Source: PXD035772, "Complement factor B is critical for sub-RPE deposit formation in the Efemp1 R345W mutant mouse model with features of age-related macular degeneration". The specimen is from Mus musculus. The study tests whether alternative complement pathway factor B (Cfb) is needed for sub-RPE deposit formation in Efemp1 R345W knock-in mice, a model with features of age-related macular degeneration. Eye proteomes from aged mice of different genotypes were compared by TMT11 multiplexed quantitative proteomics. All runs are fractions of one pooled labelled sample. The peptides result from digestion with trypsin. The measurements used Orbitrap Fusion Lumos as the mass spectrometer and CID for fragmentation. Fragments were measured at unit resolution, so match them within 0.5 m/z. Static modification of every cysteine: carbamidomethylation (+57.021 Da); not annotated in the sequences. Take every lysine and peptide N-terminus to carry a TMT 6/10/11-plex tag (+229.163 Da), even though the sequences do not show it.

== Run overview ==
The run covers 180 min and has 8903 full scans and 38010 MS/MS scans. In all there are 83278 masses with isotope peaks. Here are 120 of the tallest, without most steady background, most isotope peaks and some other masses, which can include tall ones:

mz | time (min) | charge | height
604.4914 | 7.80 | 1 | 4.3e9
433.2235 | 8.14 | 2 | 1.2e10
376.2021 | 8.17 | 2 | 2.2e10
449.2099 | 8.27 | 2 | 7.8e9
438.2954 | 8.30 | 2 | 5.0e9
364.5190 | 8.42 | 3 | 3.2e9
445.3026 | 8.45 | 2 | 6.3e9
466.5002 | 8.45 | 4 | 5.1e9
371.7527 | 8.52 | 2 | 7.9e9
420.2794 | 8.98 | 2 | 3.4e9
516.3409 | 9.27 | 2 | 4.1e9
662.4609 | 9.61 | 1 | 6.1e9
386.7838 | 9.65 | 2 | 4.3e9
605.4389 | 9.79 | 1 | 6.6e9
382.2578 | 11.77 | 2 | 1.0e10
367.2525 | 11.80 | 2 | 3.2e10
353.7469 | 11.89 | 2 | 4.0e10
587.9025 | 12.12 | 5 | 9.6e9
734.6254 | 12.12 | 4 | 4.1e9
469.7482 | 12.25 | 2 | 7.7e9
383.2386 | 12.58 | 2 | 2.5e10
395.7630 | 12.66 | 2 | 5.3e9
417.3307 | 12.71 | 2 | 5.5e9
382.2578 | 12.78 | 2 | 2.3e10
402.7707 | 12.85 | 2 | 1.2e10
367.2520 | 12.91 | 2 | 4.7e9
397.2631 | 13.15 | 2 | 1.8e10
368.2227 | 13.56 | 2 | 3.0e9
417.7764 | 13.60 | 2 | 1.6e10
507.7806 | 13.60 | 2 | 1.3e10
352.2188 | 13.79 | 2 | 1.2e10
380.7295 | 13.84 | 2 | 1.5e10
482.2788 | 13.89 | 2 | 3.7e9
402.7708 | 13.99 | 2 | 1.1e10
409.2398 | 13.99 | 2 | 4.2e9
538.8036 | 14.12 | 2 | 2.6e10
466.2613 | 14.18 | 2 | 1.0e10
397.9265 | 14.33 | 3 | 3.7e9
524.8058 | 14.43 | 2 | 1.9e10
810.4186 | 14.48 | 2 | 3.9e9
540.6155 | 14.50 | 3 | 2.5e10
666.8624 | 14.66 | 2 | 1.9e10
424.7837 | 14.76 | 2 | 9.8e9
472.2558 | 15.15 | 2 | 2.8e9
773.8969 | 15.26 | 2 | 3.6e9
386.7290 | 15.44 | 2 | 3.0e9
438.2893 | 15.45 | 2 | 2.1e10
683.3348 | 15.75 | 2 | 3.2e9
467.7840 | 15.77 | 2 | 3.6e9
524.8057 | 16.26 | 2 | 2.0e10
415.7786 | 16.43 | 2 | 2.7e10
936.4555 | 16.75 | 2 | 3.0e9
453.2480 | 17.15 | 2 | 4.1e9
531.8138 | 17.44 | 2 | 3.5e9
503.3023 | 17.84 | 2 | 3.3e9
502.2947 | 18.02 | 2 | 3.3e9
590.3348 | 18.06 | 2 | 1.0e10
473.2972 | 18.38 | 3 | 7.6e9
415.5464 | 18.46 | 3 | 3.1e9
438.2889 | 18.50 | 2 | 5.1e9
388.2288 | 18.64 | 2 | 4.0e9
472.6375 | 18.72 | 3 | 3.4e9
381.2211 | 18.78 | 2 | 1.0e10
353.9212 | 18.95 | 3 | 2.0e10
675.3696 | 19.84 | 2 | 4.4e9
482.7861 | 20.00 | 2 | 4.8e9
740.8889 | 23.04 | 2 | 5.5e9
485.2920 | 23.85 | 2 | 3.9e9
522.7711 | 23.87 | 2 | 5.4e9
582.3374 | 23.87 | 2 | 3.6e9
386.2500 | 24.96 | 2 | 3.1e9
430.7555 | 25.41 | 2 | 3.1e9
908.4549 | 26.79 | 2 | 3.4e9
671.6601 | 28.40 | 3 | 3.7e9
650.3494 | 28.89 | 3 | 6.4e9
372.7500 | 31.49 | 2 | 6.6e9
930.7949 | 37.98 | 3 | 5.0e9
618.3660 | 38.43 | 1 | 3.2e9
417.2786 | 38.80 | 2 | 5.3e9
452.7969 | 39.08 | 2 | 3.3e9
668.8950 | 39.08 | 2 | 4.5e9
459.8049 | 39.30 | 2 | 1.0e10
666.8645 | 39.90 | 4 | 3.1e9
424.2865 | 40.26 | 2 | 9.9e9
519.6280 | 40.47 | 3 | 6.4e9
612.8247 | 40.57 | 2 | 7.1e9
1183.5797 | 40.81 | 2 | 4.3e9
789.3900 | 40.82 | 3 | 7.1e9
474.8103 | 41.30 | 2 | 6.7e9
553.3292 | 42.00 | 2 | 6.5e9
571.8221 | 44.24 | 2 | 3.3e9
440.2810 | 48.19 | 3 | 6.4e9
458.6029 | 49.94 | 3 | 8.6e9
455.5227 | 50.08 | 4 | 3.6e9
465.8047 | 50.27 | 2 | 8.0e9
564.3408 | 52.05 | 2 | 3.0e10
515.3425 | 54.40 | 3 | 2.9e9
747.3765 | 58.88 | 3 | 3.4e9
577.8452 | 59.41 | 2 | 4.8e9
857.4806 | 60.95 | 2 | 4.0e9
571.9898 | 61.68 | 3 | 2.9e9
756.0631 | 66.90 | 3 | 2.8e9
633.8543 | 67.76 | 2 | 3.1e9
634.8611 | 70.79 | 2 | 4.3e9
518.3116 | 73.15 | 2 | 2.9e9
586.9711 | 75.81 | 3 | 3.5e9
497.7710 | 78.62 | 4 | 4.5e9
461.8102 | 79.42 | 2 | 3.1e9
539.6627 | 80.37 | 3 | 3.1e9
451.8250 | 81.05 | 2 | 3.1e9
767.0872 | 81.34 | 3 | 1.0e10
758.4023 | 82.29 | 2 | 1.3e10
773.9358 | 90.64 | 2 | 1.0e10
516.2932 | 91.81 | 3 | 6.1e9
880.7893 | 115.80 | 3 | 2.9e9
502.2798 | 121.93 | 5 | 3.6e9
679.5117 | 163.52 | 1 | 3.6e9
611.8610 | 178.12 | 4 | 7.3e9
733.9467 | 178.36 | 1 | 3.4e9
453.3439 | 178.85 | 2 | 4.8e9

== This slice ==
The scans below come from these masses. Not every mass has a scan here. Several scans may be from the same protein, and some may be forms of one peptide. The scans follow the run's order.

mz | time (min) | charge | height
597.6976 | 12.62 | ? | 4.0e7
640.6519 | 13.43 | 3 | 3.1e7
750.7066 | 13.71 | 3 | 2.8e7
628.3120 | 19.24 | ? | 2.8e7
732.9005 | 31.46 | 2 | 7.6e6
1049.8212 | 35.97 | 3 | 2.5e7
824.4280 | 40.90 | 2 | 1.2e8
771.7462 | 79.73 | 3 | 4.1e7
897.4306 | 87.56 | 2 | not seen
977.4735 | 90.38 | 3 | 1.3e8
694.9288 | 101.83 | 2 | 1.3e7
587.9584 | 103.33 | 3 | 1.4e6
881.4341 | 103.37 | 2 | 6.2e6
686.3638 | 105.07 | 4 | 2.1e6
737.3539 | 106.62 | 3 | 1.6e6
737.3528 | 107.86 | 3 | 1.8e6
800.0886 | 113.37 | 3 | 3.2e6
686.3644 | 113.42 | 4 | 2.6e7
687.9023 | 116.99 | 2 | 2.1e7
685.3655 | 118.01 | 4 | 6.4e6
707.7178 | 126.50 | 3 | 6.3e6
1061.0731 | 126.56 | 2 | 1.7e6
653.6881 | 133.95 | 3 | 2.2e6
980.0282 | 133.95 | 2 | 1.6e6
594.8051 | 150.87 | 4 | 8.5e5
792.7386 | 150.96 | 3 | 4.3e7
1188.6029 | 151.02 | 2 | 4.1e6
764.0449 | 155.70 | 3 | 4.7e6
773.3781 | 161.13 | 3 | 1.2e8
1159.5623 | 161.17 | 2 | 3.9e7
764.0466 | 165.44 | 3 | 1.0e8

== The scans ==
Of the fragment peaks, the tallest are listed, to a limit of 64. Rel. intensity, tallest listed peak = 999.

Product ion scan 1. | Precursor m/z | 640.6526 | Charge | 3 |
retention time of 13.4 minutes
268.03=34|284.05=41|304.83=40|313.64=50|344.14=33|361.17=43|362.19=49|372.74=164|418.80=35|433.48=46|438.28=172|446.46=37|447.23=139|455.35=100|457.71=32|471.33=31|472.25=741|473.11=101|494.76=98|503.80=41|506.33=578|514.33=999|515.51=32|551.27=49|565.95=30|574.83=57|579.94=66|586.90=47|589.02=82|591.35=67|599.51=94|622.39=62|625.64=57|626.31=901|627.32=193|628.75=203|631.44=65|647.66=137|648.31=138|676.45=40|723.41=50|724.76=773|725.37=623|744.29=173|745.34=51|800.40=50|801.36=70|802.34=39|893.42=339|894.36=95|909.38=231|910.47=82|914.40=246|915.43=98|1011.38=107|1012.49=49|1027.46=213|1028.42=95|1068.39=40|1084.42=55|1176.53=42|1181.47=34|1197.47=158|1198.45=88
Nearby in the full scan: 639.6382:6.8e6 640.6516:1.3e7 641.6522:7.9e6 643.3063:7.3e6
Fragment assignments:
b1 344.14
y8^2 372.74
b7^2 447.23
y10^2 457.71
b2 472.25
b2 iso1 473.11
y11^2 514.33
b10-18^2 579.94
b10^2 589.02
y13^2 599.51
b4 626.31
b4 iso1 627.32
y14^2 647.66
y15^2 676.45
b5 723.41
y16^2 724.76
y8 744.29
y8 iso1 745.34
b15-18^2 800.40
y9 801.36
y9 iso1 802.34
b7 893.42
b7 iso1 894.36
y10 914.40
y10 iso1 915.43
y11 1027.46
y11 iso1 1028.42
y12 1084.42
b10 1176.53
y13 1197.47
y13 iso1 1198.45
Candidate: NQPGPP(ox)GP(ox)P(ox)GP(ox)P(ox)GSAGAR
Chance of being right: 75%
Alternative assignments: none of these, 25%
Source protein: Collagen alpha-1(XII) chain (Col12a1, Q60847), if the peptide is right

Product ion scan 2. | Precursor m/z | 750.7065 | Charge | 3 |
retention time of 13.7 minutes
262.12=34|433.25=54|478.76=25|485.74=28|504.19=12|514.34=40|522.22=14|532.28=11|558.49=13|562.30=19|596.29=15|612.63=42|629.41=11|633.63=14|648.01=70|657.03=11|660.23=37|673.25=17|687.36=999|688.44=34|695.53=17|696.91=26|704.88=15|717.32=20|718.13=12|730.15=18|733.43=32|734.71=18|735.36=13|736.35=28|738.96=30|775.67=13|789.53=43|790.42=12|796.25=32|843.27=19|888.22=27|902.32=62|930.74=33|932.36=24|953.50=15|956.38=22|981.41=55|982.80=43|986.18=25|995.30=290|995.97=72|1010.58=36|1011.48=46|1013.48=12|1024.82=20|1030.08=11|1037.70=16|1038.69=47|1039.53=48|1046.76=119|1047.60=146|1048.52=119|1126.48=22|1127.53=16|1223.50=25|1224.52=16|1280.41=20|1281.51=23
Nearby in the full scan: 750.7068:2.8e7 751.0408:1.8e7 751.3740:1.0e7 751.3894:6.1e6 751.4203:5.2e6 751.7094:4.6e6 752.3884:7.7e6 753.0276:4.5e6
Fragment assignments:
y2 262.12
y9^2 478.76
b8^2 485.74
y12^2 612.63
b12^2 648.01
b5 660.23
b6 717.32
b6 iso1 718.13
b15^2 789.53
b18^2 930.74
y9 956.38
y20^2 982.80
b19^2 995.30
b9-17 1010.58
y10 1013.48
b20^2 1038.69
y11 1126.48
y11 iso1 1127.53
y12 1223.50
y12 iso1 1224.52
y13 1280.41
Candidate: GTGSQGPRGPP(ox)GP(ox)P(ox)GPQGESR
Chance of being right: 90%
Alternative assignments: -
Source protein: Collagen alpha-1(XII) chain (Col12a1, Q60847)

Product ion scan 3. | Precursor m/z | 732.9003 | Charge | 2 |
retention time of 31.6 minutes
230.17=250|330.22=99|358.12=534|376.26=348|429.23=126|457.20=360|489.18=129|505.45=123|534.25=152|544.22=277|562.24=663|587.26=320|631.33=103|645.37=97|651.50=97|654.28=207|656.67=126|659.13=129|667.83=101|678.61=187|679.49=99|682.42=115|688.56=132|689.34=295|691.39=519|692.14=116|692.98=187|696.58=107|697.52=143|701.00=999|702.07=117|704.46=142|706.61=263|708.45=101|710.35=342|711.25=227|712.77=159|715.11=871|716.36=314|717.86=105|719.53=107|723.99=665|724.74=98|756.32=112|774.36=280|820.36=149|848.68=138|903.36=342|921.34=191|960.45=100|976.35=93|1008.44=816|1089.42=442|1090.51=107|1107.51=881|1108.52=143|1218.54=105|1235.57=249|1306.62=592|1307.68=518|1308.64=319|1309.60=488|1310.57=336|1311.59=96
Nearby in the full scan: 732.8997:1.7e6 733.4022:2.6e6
Fragment assignments:
a1 330.22
b1 358.12
y1 376.26
a2 429.23
b2 457.20
b3 544.22
y3 562.24
b4 645.37
y4 691.39
precursor-18^2 723.99
b5-18 756.32
b5 774.36
y5 820.36
b6 903.36
y6 921.34
b7 960.45
y7 1008.44
b8 1089.42
y8 1107.51
y8 iso1 1108.52
Candidate: QVSTEEGEK
Chance of being right: 99%
Alternative assignments: -
Source protein: Ras-related and estrogen-regulated growth inhibitor (Rerg, Q8R367)

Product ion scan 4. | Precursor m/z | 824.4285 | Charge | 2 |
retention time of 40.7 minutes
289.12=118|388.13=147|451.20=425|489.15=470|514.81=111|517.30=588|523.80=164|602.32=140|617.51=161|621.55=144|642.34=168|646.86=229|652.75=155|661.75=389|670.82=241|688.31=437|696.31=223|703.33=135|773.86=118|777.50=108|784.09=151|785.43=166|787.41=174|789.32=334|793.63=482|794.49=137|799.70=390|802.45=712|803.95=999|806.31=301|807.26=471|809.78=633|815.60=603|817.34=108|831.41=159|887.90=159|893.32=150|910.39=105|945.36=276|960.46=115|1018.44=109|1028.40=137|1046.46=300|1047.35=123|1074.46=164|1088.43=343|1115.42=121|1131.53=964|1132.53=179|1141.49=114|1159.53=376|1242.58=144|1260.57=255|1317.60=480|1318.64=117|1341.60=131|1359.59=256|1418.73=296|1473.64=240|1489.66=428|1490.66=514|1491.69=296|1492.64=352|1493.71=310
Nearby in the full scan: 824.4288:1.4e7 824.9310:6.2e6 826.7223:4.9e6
Fragment assignments:
y3 289.12
y4 or b2 388.13
y5 489.15
b3 517.30
y6 602.32
b5 688.31
y7 703.33
a6 789.32
precursor-18^2 815.60
b6 817.34
y8 831.41
b7 945.36
y9 960.46
a8 1018.44
b8-18 1028.40
b8 1046.46
b8 iso1 1047.35
y10 1074.46
y11 1131.53
y11 iso1 1132.53
b9-18 1141.49
b9 1159.53
b10-18 or y12-18 1242.58
y12 or b10 1260.57
y13 1317.60
y13 iso1 1318.64
b11-18 1341.60
b11 1359.59
b13 1473.64
Candidate: TGEGNEQTITVGGR
Chance of being right: 99%
Alternative assignments: -
Source protein: Collagen alpha-1(XII) chain (Col12a1, Q60847)

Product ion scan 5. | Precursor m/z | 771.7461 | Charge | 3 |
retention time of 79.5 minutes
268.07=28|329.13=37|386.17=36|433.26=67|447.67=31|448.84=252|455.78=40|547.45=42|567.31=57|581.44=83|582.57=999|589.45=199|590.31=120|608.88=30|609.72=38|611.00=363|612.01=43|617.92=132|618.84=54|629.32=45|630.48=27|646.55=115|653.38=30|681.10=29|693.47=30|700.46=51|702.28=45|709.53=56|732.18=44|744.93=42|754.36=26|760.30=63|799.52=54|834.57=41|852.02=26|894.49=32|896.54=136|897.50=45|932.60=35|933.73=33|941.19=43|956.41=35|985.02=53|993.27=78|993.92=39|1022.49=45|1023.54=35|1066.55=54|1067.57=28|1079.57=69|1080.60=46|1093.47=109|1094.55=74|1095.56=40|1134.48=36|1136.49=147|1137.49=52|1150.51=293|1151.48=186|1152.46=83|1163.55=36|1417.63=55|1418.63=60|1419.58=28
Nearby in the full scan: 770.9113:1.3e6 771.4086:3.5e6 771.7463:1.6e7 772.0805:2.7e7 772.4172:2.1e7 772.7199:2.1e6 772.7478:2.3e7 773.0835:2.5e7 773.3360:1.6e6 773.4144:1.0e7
Fragment assignments: no assignments
Candidate: none found

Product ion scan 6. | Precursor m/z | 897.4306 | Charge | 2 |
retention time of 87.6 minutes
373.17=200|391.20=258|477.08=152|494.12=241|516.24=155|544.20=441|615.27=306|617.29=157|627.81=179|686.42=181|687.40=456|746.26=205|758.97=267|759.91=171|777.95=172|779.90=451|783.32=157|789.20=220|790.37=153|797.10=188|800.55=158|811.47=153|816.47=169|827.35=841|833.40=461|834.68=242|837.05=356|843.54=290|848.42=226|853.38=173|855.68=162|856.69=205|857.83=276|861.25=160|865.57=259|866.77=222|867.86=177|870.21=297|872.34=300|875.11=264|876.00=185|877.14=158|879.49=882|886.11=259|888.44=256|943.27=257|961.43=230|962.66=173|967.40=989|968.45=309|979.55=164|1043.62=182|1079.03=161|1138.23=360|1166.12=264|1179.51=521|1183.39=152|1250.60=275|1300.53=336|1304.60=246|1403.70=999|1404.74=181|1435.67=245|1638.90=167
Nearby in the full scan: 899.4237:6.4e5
Fragment assignments:
y3-17 477.08
y3 494.12
a3 516.24
b3 544.20
b4 615.27
b6 827.35
precursor-18^2 888.44
y8 967.40
y8 iso1 968.45
b8-18 979.55
y10 1179.51
y11 1250.60
b11 1300.53
y13 1435.67
Candidate: EGQAPDLGTSDW(diox)TR
Chance of being right: 40%
Alternative assignments: none of these, 60%
Source protein: Microtubule-associated protein tau (Mapt, P10637), if the peptide is right

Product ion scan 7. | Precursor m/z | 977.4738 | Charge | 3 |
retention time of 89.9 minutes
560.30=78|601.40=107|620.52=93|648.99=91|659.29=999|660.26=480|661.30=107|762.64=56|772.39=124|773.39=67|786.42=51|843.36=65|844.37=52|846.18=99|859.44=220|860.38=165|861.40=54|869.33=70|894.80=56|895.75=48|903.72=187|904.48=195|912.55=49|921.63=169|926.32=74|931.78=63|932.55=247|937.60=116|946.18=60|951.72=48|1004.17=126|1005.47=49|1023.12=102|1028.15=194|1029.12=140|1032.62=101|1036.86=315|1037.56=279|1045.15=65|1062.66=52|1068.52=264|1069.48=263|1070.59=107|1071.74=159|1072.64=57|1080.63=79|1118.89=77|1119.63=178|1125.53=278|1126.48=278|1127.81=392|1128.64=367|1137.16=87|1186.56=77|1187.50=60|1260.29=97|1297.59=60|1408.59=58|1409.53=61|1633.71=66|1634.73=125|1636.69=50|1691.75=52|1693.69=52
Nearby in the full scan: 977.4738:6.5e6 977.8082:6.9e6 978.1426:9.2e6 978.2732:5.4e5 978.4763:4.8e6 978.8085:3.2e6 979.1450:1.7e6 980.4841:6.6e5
Fragment assignments:
b4 560.30
y6 659.29
y6 iso1 660.26
y7 772.39
y7 iso1 773.39
b6 786.42
b7 843.36
b16^2 or y17-18^2 846.18
y8 859.44
y18^2 903.72
a8 912.55
b20^2 1036.86
b9 1068.52
b10 1125.53
b22-18^2 1127.81
y24^2 1186.56
y13 1297.59
b15 1633.71
y17-17 1691.75
Candidate: GDTGP(ox)P(ox)GPQGPP(ox)GP(ox)QGPNGLSIP(ox)GEQGR
Chance of being right: 20%
Alternative assignments: GDTGP(ox)P(ox)GPQGP(ox)P(ox)GPQGPNGLSIP(ox)GEQGR, 15%; none of these, 65%
The peaks do not settle the modification site.
Source protein: Collagen alpha-1(XII) chain (Col12a1, Q60847), if the peptide is right

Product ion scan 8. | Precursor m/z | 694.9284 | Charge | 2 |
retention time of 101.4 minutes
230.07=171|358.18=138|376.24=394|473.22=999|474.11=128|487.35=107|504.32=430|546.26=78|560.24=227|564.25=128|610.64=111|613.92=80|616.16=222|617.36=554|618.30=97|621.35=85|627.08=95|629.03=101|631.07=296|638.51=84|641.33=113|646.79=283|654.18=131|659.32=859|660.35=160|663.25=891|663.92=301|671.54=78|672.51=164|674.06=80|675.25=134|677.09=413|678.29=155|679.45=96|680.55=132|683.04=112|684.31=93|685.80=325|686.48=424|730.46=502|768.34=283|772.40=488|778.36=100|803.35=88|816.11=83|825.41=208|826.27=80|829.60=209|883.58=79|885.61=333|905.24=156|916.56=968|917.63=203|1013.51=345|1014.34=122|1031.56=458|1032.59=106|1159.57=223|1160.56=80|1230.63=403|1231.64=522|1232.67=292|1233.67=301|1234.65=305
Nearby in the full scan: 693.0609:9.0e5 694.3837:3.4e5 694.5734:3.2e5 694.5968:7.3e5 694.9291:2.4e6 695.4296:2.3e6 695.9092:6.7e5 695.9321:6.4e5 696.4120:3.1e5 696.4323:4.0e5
Fragment assignments:
b1 358.18
y1 376.24
b2 473.22
b2 iso1 474.11
y2-17 487.35
y2 504.32
b3 560.24
y3 617.36
y3 iso1 618.30
b4-18 641.33
b4 659.32
b4 iso1 660.35
precursor-18^2 685.80
y4 730.46
b5 772.40
y5 829.60
b6 885.61
y6 916.56
y6 iso1 917.63
b7 1013.51
b7 iso1 1014.34
y7 1031.56
y7 iso1 1032.59
Candidate: QN(deam)SVLLQK
Chance of being right: 99%
Alternative assignments: -
Source protein: Collagen alpha-1(XII) chain (Col12a1, Q60847)

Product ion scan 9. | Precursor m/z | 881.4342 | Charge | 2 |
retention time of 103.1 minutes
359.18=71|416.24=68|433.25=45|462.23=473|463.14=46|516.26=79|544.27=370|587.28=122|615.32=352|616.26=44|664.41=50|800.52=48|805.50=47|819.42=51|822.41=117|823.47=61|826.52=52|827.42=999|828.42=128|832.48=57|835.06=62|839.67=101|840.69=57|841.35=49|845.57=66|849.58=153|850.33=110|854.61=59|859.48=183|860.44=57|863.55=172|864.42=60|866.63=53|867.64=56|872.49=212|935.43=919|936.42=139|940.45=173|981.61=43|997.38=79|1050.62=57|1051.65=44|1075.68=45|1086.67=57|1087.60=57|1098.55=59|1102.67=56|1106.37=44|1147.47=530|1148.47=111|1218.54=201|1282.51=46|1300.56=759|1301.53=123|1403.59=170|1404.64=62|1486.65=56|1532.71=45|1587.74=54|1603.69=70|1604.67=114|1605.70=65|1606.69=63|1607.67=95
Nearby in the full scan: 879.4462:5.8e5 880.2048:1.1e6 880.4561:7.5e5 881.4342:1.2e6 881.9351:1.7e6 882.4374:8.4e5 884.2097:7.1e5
Fragment assignments:
b1 359.18
b2 416.24
y3 462.23
y3 iso1 463.14
a3 516.26
b3 544.27
a4 587.28
b4 615.32
b4 iso1 616.26
y5 664.41
y7 822.41
y7 iso1 823.47
b6 827.42
b6 iso1 828.42
precursor-18^2 872.49
y8 935.43
y8 iso1 936.42
b7 940.45
b8 997.38
b9 1098.55
y10 1147.47
y10 iso1 1148.47
y11 1218.54
b11-18 1282.51
b11 1300.56
b11 iso1 1301.53
y13 1403.59
y13 iso1 1404.64
b12 1486.65
b13 1587.74
Candidate: EGQAPDLGTSDWTR
Chance of being right: 99%
Alternative assignments: -
Source protein: Microtubule-associated protein tau (Mapt, P10637)

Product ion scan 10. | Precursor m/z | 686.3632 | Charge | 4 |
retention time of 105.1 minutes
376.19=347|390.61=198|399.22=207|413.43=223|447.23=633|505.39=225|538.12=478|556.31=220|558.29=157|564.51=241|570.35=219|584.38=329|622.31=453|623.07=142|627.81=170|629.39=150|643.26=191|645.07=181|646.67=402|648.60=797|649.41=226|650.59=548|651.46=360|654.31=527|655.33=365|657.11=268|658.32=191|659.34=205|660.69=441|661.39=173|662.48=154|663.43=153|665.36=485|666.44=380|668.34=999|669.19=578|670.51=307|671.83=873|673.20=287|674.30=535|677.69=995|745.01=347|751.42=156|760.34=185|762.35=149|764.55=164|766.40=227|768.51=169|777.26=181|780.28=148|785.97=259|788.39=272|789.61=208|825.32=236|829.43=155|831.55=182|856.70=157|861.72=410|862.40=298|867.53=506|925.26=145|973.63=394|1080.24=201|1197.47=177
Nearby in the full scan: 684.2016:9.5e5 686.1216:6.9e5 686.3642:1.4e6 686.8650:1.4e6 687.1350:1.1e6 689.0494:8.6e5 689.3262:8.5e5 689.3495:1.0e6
Fragment assignments:
y1 376.19
y5^2 399.22
y2 447.23
y7^2 505.39
b3 556.31
y3 584.38
b9^2 627.81
b10^2 671.83
y11^2 745.01
b12^2 785.97
y12^2 788.39
b13^2 867.53
b15^2 973.63
b17^2 1080.24
Candidate: NVIIW(kyn)GNHSSTQYPDVNHAK
Chance of being right: 85%
Alternative assignments: none of these, 15%
Source protein: Malate dehydrogenase, cytoplasmic (Mdh1, P14152)

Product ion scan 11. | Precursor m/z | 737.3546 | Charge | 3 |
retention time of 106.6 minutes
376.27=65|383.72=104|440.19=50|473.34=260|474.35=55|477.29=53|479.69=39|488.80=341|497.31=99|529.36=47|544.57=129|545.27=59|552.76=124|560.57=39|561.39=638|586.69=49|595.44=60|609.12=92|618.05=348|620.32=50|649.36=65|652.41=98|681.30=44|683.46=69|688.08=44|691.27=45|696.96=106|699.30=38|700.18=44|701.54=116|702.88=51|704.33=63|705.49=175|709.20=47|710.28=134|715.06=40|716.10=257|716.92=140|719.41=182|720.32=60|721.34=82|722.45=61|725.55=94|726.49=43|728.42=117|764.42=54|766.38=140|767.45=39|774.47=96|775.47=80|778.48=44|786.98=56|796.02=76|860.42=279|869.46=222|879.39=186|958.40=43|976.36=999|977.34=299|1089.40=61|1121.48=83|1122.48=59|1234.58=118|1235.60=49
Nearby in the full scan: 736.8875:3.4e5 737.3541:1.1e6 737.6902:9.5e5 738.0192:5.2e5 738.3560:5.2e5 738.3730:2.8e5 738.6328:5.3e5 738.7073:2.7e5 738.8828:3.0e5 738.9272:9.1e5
Fragment assignments:
b4^2 383.72
y8-18^2 479.69
y8^2 488.80
b6^2 497.31
y9^2 545.27
b7^2 561.39
y10^2 or b8-18^2 609.12
b8^2 618.05
y5 649.36
y6 764.42
b4 766.38
b4 iso1 767.45
y14^2 860.42
b5 or y7 879.39
y8-18 958.40
y8 976.36
y8 iso1 977.34
y9 1089.40
b7 1121.48
b7 iso1 1122.48
b8 1234.58
b8 iso1 1235.60
Candidate: FNQM(ox)LNQIPN(deam)DYHSSR
Chance of being right: 90%
Alternative assignments: -
Source protein: Collagen alpha-1(XII) chain (Col12a1, Q60847)

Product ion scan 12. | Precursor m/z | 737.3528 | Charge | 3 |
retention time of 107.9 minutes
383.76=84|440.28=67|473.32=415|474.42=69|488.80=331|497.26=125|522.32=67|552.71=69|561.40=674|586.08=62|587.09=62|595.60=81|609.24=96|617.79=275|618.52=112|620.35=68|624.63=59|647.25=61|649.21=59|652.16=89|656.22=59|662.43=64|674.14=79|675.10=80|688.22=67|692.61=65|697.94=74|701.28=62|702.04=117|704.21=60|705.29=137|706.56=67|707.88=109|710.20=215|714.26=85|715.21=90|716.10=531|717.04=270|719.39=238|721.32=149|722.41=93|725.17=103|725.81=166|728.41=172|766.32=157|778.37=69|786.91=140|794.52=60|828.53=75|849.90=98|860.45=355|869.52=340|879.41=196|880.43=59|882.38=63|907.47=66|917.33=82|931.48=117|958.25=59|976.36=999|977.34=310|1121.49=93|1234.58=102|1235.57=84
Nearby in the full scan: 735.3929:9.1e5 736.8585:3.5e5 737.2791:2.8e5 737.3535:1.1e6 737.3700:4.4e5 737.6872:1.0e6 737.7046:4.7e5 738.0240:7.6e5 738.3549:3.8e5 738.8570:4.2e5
The same precursor as scan 11. Shared peaks include scan 11's b7, b7^2, b8, b8^2, y5, y8, y8^2 and y14^2.
Fragment assignments:
b4^2 383.76
b2-18 473.32
b2-18 iso1 474.42
y8^2 488.80
b7^2 561.40
y10^2 609.24
b8^2 617.79
y5 649.21
b4 766.32
y14^2 860.45
y7 or b5 879.41
y15^2 917.33
b13^2 931.48
y8 976.36
y8 iso1 977.34
b7 1121.49
b8 1234.58
b8 iso1 1235.57
Candidate: FNQM(ox)LNQIPN(deam)DYHSSR
Chance of being right: 80%
Alternative assignments: none of these, 20%
Source protein: Collagen alpha-1(XII) chain (Col12a1, Q60847), if the peptide is right

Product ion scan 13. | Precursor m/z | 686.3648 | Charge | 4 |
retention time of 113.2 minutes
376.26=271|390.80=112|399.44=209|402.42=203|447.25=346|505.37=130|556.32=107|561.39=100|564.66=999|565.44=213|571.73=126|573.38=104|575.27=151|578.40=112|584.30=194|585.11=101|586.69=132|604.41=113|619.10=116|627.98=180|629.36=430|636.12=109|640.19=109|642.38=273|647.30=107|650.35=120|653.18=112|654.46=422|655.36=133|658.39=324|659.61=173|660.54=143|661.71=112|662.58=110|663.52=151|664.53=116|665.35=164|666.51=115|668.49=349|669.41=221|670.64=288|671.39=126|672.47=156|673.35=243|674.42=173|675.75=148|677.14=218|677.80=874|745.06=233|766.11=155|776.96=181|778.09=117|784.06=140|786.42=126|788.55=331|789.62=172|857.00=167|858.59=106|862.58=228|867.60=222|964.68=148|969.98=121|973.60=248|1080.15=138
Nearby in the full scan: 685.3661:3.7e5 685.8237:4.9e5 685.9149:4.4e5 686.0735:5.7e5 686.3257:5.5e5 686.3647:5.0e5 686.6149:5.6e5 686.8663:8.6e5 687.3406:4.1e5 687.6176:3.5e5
The same precursor as scan 10, but 8 min later. Recurring here: that scan's b13^2, b15^2, b17^2, y1, y2, y3, y11^2 and y12^2.
Fragment assignments:
y1 376.26
y2 447.25
b3 556.32
y3 584.30
b9^2 627.98
y11^2 745.06
y12^2 788.55
y13^2 857.00
b13^2 867.60
b15^2 973.60
b17^2 1080.15
Candidate: NVIIW(kyn)GNHSSTQYPDVNHAK
Chance of being right: 80%
Alternative assignments: none of these, 20%
Source protein: Malate dehydrogenase, cytoplasmic (Mdh1, P14152), if the peptide is right

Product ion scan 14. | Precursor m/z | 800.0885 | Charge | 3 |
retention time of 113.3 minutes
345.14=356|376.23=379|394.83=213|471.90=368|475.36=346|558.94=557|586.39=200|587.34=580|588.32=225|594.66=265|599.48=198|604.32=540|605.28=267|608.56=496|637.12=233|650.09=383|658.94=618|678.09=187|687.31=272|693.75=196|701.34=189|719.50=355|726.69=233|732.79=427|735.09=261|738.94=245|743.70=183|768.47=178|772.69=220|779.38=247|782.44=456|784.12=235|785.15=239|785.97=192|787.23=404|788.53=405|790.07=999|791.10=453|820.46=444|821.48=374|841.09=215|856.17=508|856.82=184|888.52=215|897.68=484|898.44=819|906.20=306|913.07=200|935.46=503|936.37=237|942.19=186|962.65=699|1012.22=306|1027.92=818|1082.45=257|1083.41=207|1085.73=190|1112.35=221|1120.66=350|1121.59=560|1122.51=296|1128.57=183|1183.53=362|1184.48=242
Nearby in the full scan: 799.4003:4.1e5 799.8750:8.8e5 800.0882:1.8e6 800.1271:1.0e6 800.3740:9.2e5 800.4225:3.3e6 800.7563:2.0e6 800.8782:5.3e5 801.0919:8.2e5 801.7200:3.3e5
Fragment assignments:
b1 345.14
y1 376.23
b5^2 394.83
y2 475.36
b8^2 558.94
y3-18 586.39
b9-18^2 599.48
y3 604.32
y3 iso1 605.28
b9^2 608.56
b10^2 658.94
y4-18 701.34
y4 719.50
b11^2 732.79
b12^2 790.07
y5 820.46
b14^2 898.44
y6 935.46
y6 iso1 936.37
b15^2 962.65
b16^2 1012.22
y16^2 1027.92
y7 1082.45
y7 iso1 1083.41
y8 1183.53
y8 iso1 1184.48
Candidate: DTRGEVQTVTFDTDEVK
Chance of being right: 99%
Alternative assignments: -
Source protein: Collagen alpha-1(XII) chain (Col12a1, Q60847)

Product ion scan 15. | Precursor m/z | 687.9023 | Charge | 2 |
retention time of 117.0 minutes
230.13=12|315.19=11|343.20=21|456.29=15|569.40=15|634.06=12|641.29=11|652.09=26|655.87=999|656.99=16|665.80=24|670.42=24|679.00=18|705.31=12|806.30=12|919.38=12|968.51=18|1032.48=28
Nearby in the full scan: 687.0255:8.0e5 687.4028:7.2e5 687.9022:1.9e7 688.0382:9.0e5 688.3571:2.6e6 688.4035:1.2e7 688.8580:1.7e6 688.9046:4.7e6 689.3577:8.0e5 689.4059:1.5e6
Fragment assignments:
a1 315.19
b1 343.20
b2 456.29
b3 569.40
b4 670.42
y10 1032.48
Candidate: ILLTPM(ox)AAGSR
Chance of being right: 90%
Alternative assignments: -
Source protein: Collagen alpha-1(XII) chain (Col12a1, Q60847)

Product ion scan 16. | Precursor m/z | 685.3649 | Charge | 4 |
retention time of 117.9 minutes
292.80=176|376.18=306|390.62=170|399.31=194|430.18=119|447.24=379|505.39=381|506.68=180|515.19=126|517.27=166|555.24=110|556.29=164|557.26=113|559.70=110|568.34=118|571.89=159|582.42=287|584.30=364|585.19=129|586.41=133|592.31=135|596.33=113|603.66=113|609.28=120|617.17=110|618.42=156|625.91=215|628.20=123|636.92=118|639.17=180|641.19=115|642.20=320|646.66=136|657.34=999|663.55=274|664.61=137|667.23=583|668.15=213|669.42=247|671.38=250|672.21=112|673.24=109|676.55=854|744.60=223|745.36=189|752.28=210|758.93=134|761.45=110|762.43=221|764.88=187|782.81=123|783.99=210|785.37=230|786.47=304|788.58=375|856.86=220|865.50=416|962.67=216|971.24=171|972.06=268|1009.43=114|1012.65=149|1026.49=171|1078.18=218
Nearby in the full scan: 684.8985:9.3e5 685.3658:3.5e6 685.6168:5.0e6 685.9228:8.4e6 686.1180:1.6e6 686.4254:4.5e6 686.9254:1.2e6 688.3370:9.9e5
Against scan 10, the neutral mass is about 3.99 Da lighter. The peaks in common include that scan's b3, y1, y2, y3, y5^2, y7^2 and y12^2. Moved by the same mass, divided by the ion's charge: scan 10's b9^2 to 625.91, b12^2 to 783.99, b13^2 to 865.50, b17^2 to 1078.18.
Fragment assignments:
y3^2 292.80
y1 376.18
y5^2 399.31
y2-17 430.18
y2 447.24
y7^2 505.39
b3 556.29
b8^2 582.42
y3 584.30
y3 iso1 585.19
b9^2 625.91
b4 or b10^2 669.42
b12^2 783.99
y12^2 788.58
b13^2 865.50
y7 1009.43
b7 1026.49
b17^2 1078.18
Candidate: NVIIWGNHSSTQYPDVNHAK
Chance of being right: 99%
Alternative assignments: -
Source protein: Malate dehydrogenase, cytoplasmic (Mdh1, P14152)

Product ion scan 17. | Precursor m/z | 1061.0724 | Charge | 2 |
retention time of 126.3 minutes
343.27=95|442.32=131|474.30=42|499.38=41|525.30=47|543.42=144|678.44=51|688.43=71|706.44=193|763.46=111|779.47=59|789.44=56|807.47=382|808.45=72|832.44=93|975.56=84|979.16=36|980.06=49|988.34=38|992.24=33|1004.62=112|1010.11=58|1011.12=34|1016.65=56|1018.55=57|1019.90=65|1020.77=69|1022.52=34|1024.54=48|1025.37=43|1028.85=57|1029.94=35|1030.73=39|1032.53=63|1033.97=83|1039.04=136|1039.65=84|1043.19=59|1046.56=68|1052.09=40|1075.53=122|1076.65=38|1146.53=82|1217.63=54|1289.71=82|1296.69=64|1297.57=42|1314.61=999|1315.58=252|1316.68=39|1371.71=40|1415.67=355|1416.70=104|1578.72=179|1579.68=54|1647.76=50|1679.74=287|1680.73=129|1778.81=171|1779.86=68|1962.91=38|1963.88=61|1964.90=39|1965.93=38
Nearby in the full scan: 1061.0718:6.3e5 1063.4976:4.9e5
Fragment assignments:
b1 343.27
b2 442.32
y4 474.30
b3-18 525.30
b3 543.42
a4 678.44
b4-18 688.43
b4 706.44
a5 779.47
b5-18 789.44
b5 807.47
b5 iso1 808.45
y7 832.44
b7 975.56
b8 1046.56
precursor-18^2 1052.09
y10 1075.53
y10 iso1 1076.65
y11 1146.53
y12 1217.63
b11 1289.71
y13-18 1296.69
y13 1314.61
y13 iso1 1315.58
y14 1415.67
y14 iso1 1416.70
y15 1578.72
y15 iso1 1579.68
b14 1647.76
y16 1679.74
y16 iso1 1680.73
y17 1778.81
y17 iso1 1779.86
Candidate: LVTYTPAAGGETQEVTVR
Chance of being right: 99%
Alternative assignments: -
Source protein: Collagen alpha-1(XII) chain (Col12a1, Q60847)

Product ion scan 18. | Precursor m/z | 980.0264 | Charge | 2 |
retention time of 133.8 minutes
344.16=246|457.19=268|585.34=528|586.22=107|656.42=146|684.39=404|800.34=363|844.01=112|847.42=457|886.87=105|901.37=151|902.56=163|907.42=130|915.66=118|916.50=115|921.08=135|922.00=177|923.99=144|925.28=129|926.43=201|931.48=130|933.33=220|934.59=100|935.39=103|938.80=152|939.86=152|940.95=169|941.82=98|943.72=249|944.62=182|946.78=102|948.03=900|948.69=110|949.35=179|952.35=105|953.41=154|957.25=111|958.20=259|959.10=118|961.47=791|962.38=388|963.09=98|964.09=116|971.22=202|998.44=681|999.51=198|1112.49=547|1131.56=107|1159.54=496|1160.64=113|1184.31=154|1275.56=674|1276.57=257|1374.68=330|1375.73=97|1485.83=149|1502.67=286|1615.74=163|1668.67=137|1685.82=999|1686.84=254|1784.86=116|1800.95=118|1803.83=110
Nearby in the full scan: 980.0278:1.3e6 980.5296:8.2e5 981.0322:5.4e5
Fragment assignments:
b1 344.16
b2 457.19
b3 585.34
b3 iso1 586.22
a4 656.42
b4 684.39
y7 800.34
b5 847.42
y8 901.37
b6 961.47
b6 iso1 962.38
precursor-18^2 971.22
y9 998.44
y9 iso1 999.51
y10 1112.49
a8 1131.56
b8 1159.54
b8 iso1 1160.64
y11 1275.56
y11 iso1 1276.57
y12 1374.68
y12 iso1 1375.73
y13 1502.67
y14 1615.74
b13 1685.82
b13 iso1 1686.84
b14 1784.86
Candidate: NIQVYNPTPNSLDVR
Chance of being right: 99%
Alternative assignments: -
Source protein: Collagen alpha-1(XII) chain (Col12a1, Q60847)

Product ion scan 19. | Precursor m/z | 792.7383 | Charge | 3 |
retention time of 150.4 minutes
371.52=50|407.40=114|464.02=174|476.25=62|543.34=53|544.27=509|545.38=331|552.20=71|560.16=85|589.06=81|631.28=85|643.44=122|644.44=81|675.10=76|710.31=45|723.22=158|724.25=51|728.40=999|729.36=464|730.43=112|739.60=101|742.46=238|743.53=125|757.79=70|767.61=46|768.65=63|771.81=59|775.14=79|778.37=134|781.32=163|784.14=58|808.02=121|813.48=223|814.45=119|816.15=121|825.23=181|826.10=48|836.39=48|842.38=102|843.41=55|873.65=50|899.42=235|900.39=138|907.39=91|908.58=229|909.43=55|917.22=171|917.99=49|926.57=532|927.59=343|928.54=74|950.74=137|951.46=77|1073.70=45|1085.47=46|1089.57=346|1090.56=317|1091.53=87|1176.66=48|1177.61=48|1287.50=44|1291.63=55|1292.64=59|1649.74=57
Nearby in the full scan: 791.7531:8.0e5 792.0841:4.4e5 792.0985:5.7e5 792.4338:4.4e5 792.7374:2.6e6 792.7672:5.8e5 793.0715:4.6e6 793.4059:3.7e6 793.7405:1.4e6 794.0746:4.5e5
Fragment assignments:
b6^2 407.40
b7^2 464.02
y11^2 543.34
y5 544.27
b9^2 589.06
y6 631.28
b4 643.44
b11^2 675.10
y7-18 710.31
y7 728.40
y7 iso1 729.36
b12^2 739.60
b5 742.46
b5 iso1 743.53
b6 813.48
b6 iso1 814.45
b14-18^2 816.15
y8 842.38
y8 iso1 843.41
b15^2 873.65
y9 899.42
y9 iso1 900.39
b7-18 908.58
b7-18 iso1 909.43
b16^2 917.22
b7 926.57
b7 iso1 927.59
y11 1085.47
b8 1089.57
b9 1176.66
y13 1287.50
b10 1291.63
Candidate: SVNIVALYSDGEGNPSPSQGR
Chance of being right: 99%
Alternative assignments: -
Source protein: Collagen alpha-1(XII) chain (Col12a1, Q60847)

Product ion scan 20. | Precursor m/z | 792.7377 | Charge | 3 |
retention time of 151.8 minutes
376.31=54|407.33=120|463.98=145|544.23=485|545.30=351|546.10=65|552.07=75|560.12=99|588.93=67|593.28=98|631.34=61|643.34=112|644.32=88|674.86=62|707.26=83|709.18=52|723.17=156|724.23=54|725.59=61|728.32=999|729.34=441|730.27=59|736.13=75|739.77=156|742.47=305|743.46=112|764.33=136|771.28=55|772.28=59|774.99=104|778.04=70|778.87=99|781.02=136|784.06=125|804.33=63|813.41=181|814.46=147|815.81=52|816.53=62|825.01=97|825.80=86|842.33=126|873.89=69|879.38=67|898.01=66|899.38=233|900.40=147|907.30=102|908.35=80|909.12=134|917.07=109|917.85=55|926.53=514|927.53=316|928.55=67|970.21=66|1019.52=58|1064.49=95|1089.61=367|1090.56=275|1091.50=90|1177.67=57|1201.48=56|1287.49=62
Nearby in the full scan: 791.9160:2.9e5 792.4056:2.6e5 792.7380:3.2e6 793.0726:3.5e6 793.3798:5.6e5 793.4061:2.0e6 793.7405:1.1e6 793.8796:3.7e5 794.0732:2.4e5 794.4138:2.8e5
The same precursor as scan 19. Recurring here: that scan's b12^2, b16^2, y5, y6, y7, y8, y9 and y13.
Fragment assignments:
b6^2 407.33
b7^2 463.98
y5 544.23
y6 631.34
b4 643.34
b11^2 674.86
y7 728.32
y7 iso1 729.34
b12^2 739.77
b5 742.47
b5 iso1 743.46
b6 813.41
b14^2 825.01
y8 842.33
y9 899.38
y9 iso1 900.40
b16^2 917.07
b7 926.53
b7 iso1 927.53
b8 1089.61
b8 iso1 1090.56
y13 1287.49
Candidate: SVNIVALYSDGEGNPSPSQGR
Chance of being right: 99%
Alternative assignments: -
Source protein: Collagen alpha-1(XII) chain (Col12a1, Q60847)

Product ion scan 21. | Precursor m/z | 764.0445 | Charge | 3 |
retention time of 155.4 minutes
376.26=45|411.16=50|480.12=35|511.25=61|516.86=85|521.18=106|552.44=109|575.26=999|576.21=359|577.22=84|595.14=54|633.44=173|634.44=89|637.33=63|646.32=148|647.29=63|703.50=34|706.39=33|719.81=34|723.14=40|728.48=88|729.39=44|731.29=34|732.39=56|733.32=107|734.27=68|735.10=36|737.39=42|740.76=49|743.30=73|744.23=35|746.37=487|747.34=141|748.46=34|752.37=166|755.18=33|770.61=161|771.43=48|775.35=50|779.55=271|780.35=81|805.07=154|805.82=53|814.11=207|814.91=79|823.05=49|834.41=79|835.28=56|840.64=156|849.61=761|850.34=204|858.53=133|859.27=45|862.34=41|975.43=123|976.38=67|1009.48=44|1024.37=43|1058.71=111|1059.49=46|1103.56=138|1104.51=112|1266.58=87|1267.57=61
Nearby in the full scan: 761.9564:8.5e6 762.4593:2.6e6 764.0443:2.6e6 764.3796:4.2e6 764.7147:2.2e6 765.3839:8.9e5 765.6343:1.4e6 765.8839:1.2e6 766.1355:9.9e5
Fragment assignments:
b8^2 516.86
b9^2 552.44
y5 575.26
y5 iso1 576.21
y6 646.32
y6 iso1 647.29
b11-18^2 719.81
y7 733.32
b12-18^2 770.61
b5 775.35
b12^2 779.55
b13-18^2 814.11
b13^2 823.05
y8 834.41
b14-18^2 849.61
b14^2 858.53
b6 862.34
b7 975.43
b7 iso1 976.38
y9 1024.37
b18^2 1058.71
b9 1103.56
b9 iso1 1104.51
b10 1266.58
b10 iso1 1267.57
Candidate: DITDTSIGAYW(kyn)TSAP(ox)GMVR
Chance of being right: 75%
Alternative assignments: DITDTSIGAYW(kyn)TSAPGM(ox)VR, 10%
The peaks do not settle the modification site.
Source protein: Collagen alpha-1(XII) chain (Col12a1, Q60847)

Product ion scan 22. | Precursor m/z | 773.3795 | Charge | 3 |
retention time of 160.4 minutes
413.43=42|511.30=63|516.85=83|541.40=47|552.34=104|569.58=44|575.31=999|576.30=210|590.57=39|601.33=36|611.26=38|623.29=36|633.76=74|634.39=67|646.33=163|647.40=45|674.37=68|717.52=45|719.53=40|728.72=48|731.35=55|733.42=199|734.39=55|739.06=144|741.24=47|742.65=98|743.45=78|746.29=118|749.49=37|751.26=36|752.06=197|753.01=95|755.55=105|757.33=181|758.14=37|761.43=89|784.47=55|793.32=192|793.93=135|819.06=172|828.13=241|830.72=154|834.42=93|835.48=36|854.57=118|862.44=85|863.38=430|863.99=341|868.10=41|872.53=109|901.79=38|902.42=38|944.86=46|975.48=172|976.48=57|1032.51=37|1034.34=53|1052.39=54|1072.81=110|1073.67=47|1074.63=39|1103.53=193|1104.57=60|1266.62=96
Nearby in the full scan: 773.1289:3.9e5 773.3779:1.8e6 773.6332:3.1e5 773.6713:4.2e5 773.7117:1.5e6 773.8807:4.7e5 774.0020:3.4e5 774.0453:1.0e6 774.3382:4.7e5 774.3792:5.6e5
Fragment assignments:
b8^2 516.85
b3-18 541.40
b9^2 552.34
y5 575.31
y5 iso1 576.30
y6 646.33
y6 iso1 647.40
b4 674.37
y7 733.42
y7 iso1 734.39
b5-18 757.33
b5-18 iso1 758.14
b12-18^2 784.47
b12^2 793.32
b13-18^2 828.13
y8 834.42
y8 iso1 835.48
b6 862.44
b14-18^2 863.38
b14^2 872.53
b7 975.48
b7 iso1 976.48
b8 1032.51
y9 1052.39
b18^2 1072.81
b9 1103.53
b9 iso1 1104.57
b10 1266.62
Candidate: DITDTSIGAYW(diox)TSAP(ox)GMVR
Chance of being right: 75%
Alternative assignments: DITDTSIGAYW(diox)TSAPGM(ox)VR, 10%
The peaks do not settle the modification site.
Source protein: Collagen alpha-1(XII) chain (Col12a1, Q60847)

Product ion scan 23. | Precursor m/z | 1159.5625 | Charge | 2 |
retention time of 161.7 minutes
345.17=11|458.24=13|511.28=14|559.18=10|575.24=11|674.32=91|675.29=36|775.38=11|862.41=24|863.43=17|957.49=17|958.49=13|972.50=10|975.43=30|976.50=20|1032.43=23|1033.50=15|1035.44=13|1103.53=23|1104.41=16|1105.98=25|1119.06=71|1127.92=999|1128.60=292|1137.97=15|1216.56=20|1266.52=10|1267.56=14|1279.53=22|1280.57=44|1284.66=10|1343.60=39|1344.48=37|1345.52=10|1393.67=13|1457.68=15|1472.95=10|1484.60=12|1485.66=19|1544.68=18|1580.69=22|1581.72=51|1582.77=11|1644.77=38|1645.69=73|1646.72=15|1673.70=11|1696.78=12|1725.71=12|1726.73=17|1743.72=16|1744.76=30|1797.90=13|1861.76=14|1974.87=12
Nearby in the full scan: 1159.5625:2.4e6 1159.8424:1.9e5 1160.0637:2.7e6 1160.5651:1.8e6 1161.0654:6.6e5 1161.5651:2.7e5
Fragment assignments:
b1 345.17
y5 575.24
b4 674.32
b4 iso1 675.29
b5 775.38
b6 862.41
b7-18 957.49
b7-18 iso1 958.49
b7 975.43
b7 iso1 976.50
b8 1032.43
b8 iso1 1033.50
b9 1103.53
b9 iso1 1104.41
y12 1343.60
y12 iso1 1344.48
Candidate: DITDTSIGAYW(diox)TSAP(ox)GMVR
Chance of being right: 25%
Alternative assignments: DITDTSIGAYW(diox)TSAPGM(ox)VR, 10%; none of these, 65%
The peaks do not settle the modification site.
Source protein: Collagen alpha-1(XII) chain (Col12a1, Q60847), if the peptide is right

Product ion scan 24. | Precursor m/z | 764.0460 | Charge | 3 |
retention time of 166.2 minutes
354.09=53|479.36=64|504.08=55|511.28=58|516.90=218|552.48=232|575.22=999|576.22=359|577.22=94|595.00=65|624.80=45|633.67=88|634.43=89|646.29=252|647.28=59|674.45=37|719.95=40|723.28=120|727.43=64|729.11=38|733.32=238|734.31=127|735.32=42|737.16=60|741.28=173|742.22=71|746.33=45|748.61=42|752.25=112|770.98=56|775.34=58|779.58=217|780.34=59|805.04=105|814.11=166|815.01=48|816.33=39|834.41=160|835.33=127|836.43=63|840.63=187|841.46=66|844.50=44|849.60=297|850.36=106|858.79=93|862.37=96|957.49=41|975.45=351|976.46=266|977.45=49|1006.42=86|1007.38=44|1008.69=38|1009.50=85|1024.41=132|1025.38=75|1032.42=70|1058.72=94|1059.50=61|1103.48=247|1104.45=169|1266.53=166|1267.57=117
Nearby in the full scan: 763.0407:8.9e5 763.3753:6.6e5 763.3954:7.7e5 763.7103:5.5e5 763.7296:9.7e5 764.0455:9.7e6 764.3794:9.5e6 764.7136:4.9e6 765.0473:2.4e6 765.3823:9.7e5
Fragment assignments:
b8^2 516.90
b9^2 552.48
y5 575.22
y5 iso1 576.22
b10-18^2 624.80
b10^2 633.67
y6 646.29
y6 iso1 647.28
b11-18^2 719.95
y7 733.32
y7 iso1 734.31
b5 775.34
b12^2 779.58
y8-18 816.33
y8 or a6 834.41
b14-18^2 849.60
b14^2 858.79
b6 862.37
b7-18 957.49
b7 975.45
b7 iso1 976.46
y9-18 1006.42
y9 1024.41
y9 iso1 1025.38
b8 1032.42
b18^2 1058.72
b9 1103.48
b9 iso1 1104.45
b10 1266.53
b10 iso1 1267.57
Candidate: DITDTSIGAYW(kyn)TSAP(ox)GMVR
Chance of being right: 75%
Alternative assignments: DITDTSIGAYW(kyn)TSAPGM(ox)VR, 15%
The peaks do not settle the modification site.
Source protein: Collagen alpha-1(XII) chain (Col12a1, Q60847)

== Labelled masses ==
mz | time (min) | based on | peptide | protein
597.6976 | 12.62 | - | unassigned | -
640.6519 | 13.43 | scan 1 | NQPGPP(ox)GP(ox)P(ox)GP(ox)P(ox)GSAGAR (uncertain) | Col12a1, if the peptide is right
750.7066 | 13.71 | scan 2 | GTGSQGPRGPP(ox)GP(ox)P(ox)GPQGESR | Col12a1
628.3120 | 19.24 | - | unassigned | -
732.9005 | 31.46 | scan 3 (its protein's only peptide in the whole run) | QVSTEEGEK | Rerg (rests on one peptide)
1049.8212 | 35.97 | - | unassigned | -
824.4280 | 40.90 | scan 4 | TGEGNEQTITVGGR | Col12a1
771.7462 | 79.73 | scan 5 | unassigned | -
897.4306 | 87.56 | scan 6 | EGQAPDLGTSDW(diox)TR (only a guess) | Mapt, if the peptide is right
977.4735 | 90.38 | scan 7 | GDTGP(ox)P(ox)GPQGPP(ox)GP(ox)QGPNGLSIP(ox)GEQGR (only a guess) | Col12a1, if the peptide is right
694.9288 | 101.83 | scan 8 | QN(deam)SVLLQK | Col12a1
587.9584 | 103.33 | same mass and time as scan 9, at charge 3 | EGQAPDLGTSDWTR | Mapt
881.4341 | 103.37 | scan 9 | EGQAPDLGTSDWTR | Mapt
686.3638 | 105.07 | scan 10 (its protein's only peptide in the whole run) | NVIIW(kyn)GNHSSTQYPDVNHAK | Mdh1 (rests on one peptide)
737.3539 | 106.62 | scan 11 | FNQM(ox)LNQIPN(deam)DYHSSR | Col12a1
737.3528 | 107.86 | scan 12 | FNQM(ox)LNQIPN(deam)DYHSSR (uncertain) | Col12a1, if the peptide is right
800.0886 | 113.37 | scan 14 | DTRGEVQTVTFDTDEVK | Col12a1
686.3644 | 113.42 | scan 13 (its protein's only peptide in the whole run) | NVIIW(kyn)GNHSSTQYPDVNHAK (uncertain) | Mdh1, if the peptide is right (rests on one peptide)
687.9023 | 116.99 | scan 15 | ILLTPM(ox)AAGSR | Col12a1
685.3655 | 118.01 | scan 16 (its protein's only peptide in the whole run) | NVIIWGNHSSTQYPDVNHAK | Mdh1 (rests on one peptide)
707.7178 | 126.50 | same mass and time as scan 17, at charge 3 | LVTYTPAAGGETQEVTVR | Col12a1
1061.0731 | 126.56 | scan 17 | LVTYTPAAGGETQEVTVR | Col12a1
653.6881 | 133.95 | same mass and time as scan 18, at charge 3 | NIQVYNPTPNSLDVR | Col12a1
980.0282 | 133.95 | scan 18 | NIQVYNPTPNSLDVR | Col12a1
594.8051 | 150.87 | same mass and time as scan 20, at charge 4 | SVNIVALYSDGEGNPSPSQGR | Col12a1
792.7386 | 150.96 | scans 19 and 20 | SVNIVALYSDGEGNPSPSQGR | Col12a1
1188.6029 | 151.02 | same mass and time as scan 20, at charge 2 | SVNIVALYSDGEGNPSPSQGR | Col12a1
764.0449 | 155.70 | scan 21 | DITDTSIGAYW(kyn)TSAP(ox)GMVR (site uncertain) | Col12a1
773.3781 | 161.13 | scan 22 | DITDTSIGAYW(diox)TSAP(ox)GMVR (site uncertain) | Col12a1
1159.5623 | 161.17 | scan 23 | DITDTSIGAYW(diox)TSAP(ox)GMVR (only a guess) | Col12a1, if the peptide is right
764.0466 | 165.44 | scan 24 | DITDTSIGAYW(kyn)TSAP(ox)GMVR (site uncertain) | Col12a1

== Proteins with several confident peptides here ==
- Scans 2, 4, 8, 11, 14, 15, 17, 18, 19, 20, 21, 22 and 24: 10 peptides of Collagen alpha-1(XII) chain (Col12a1, Q60847). These scans cover residues 366-376, 845-862, 915-933, 1793-1814, 1941-1955, 2003-2023, 2627-2643, 2925-2940 and 2992-3012 of its 3120 residues. Scans 1, 7, 12 and 23 may belong here too.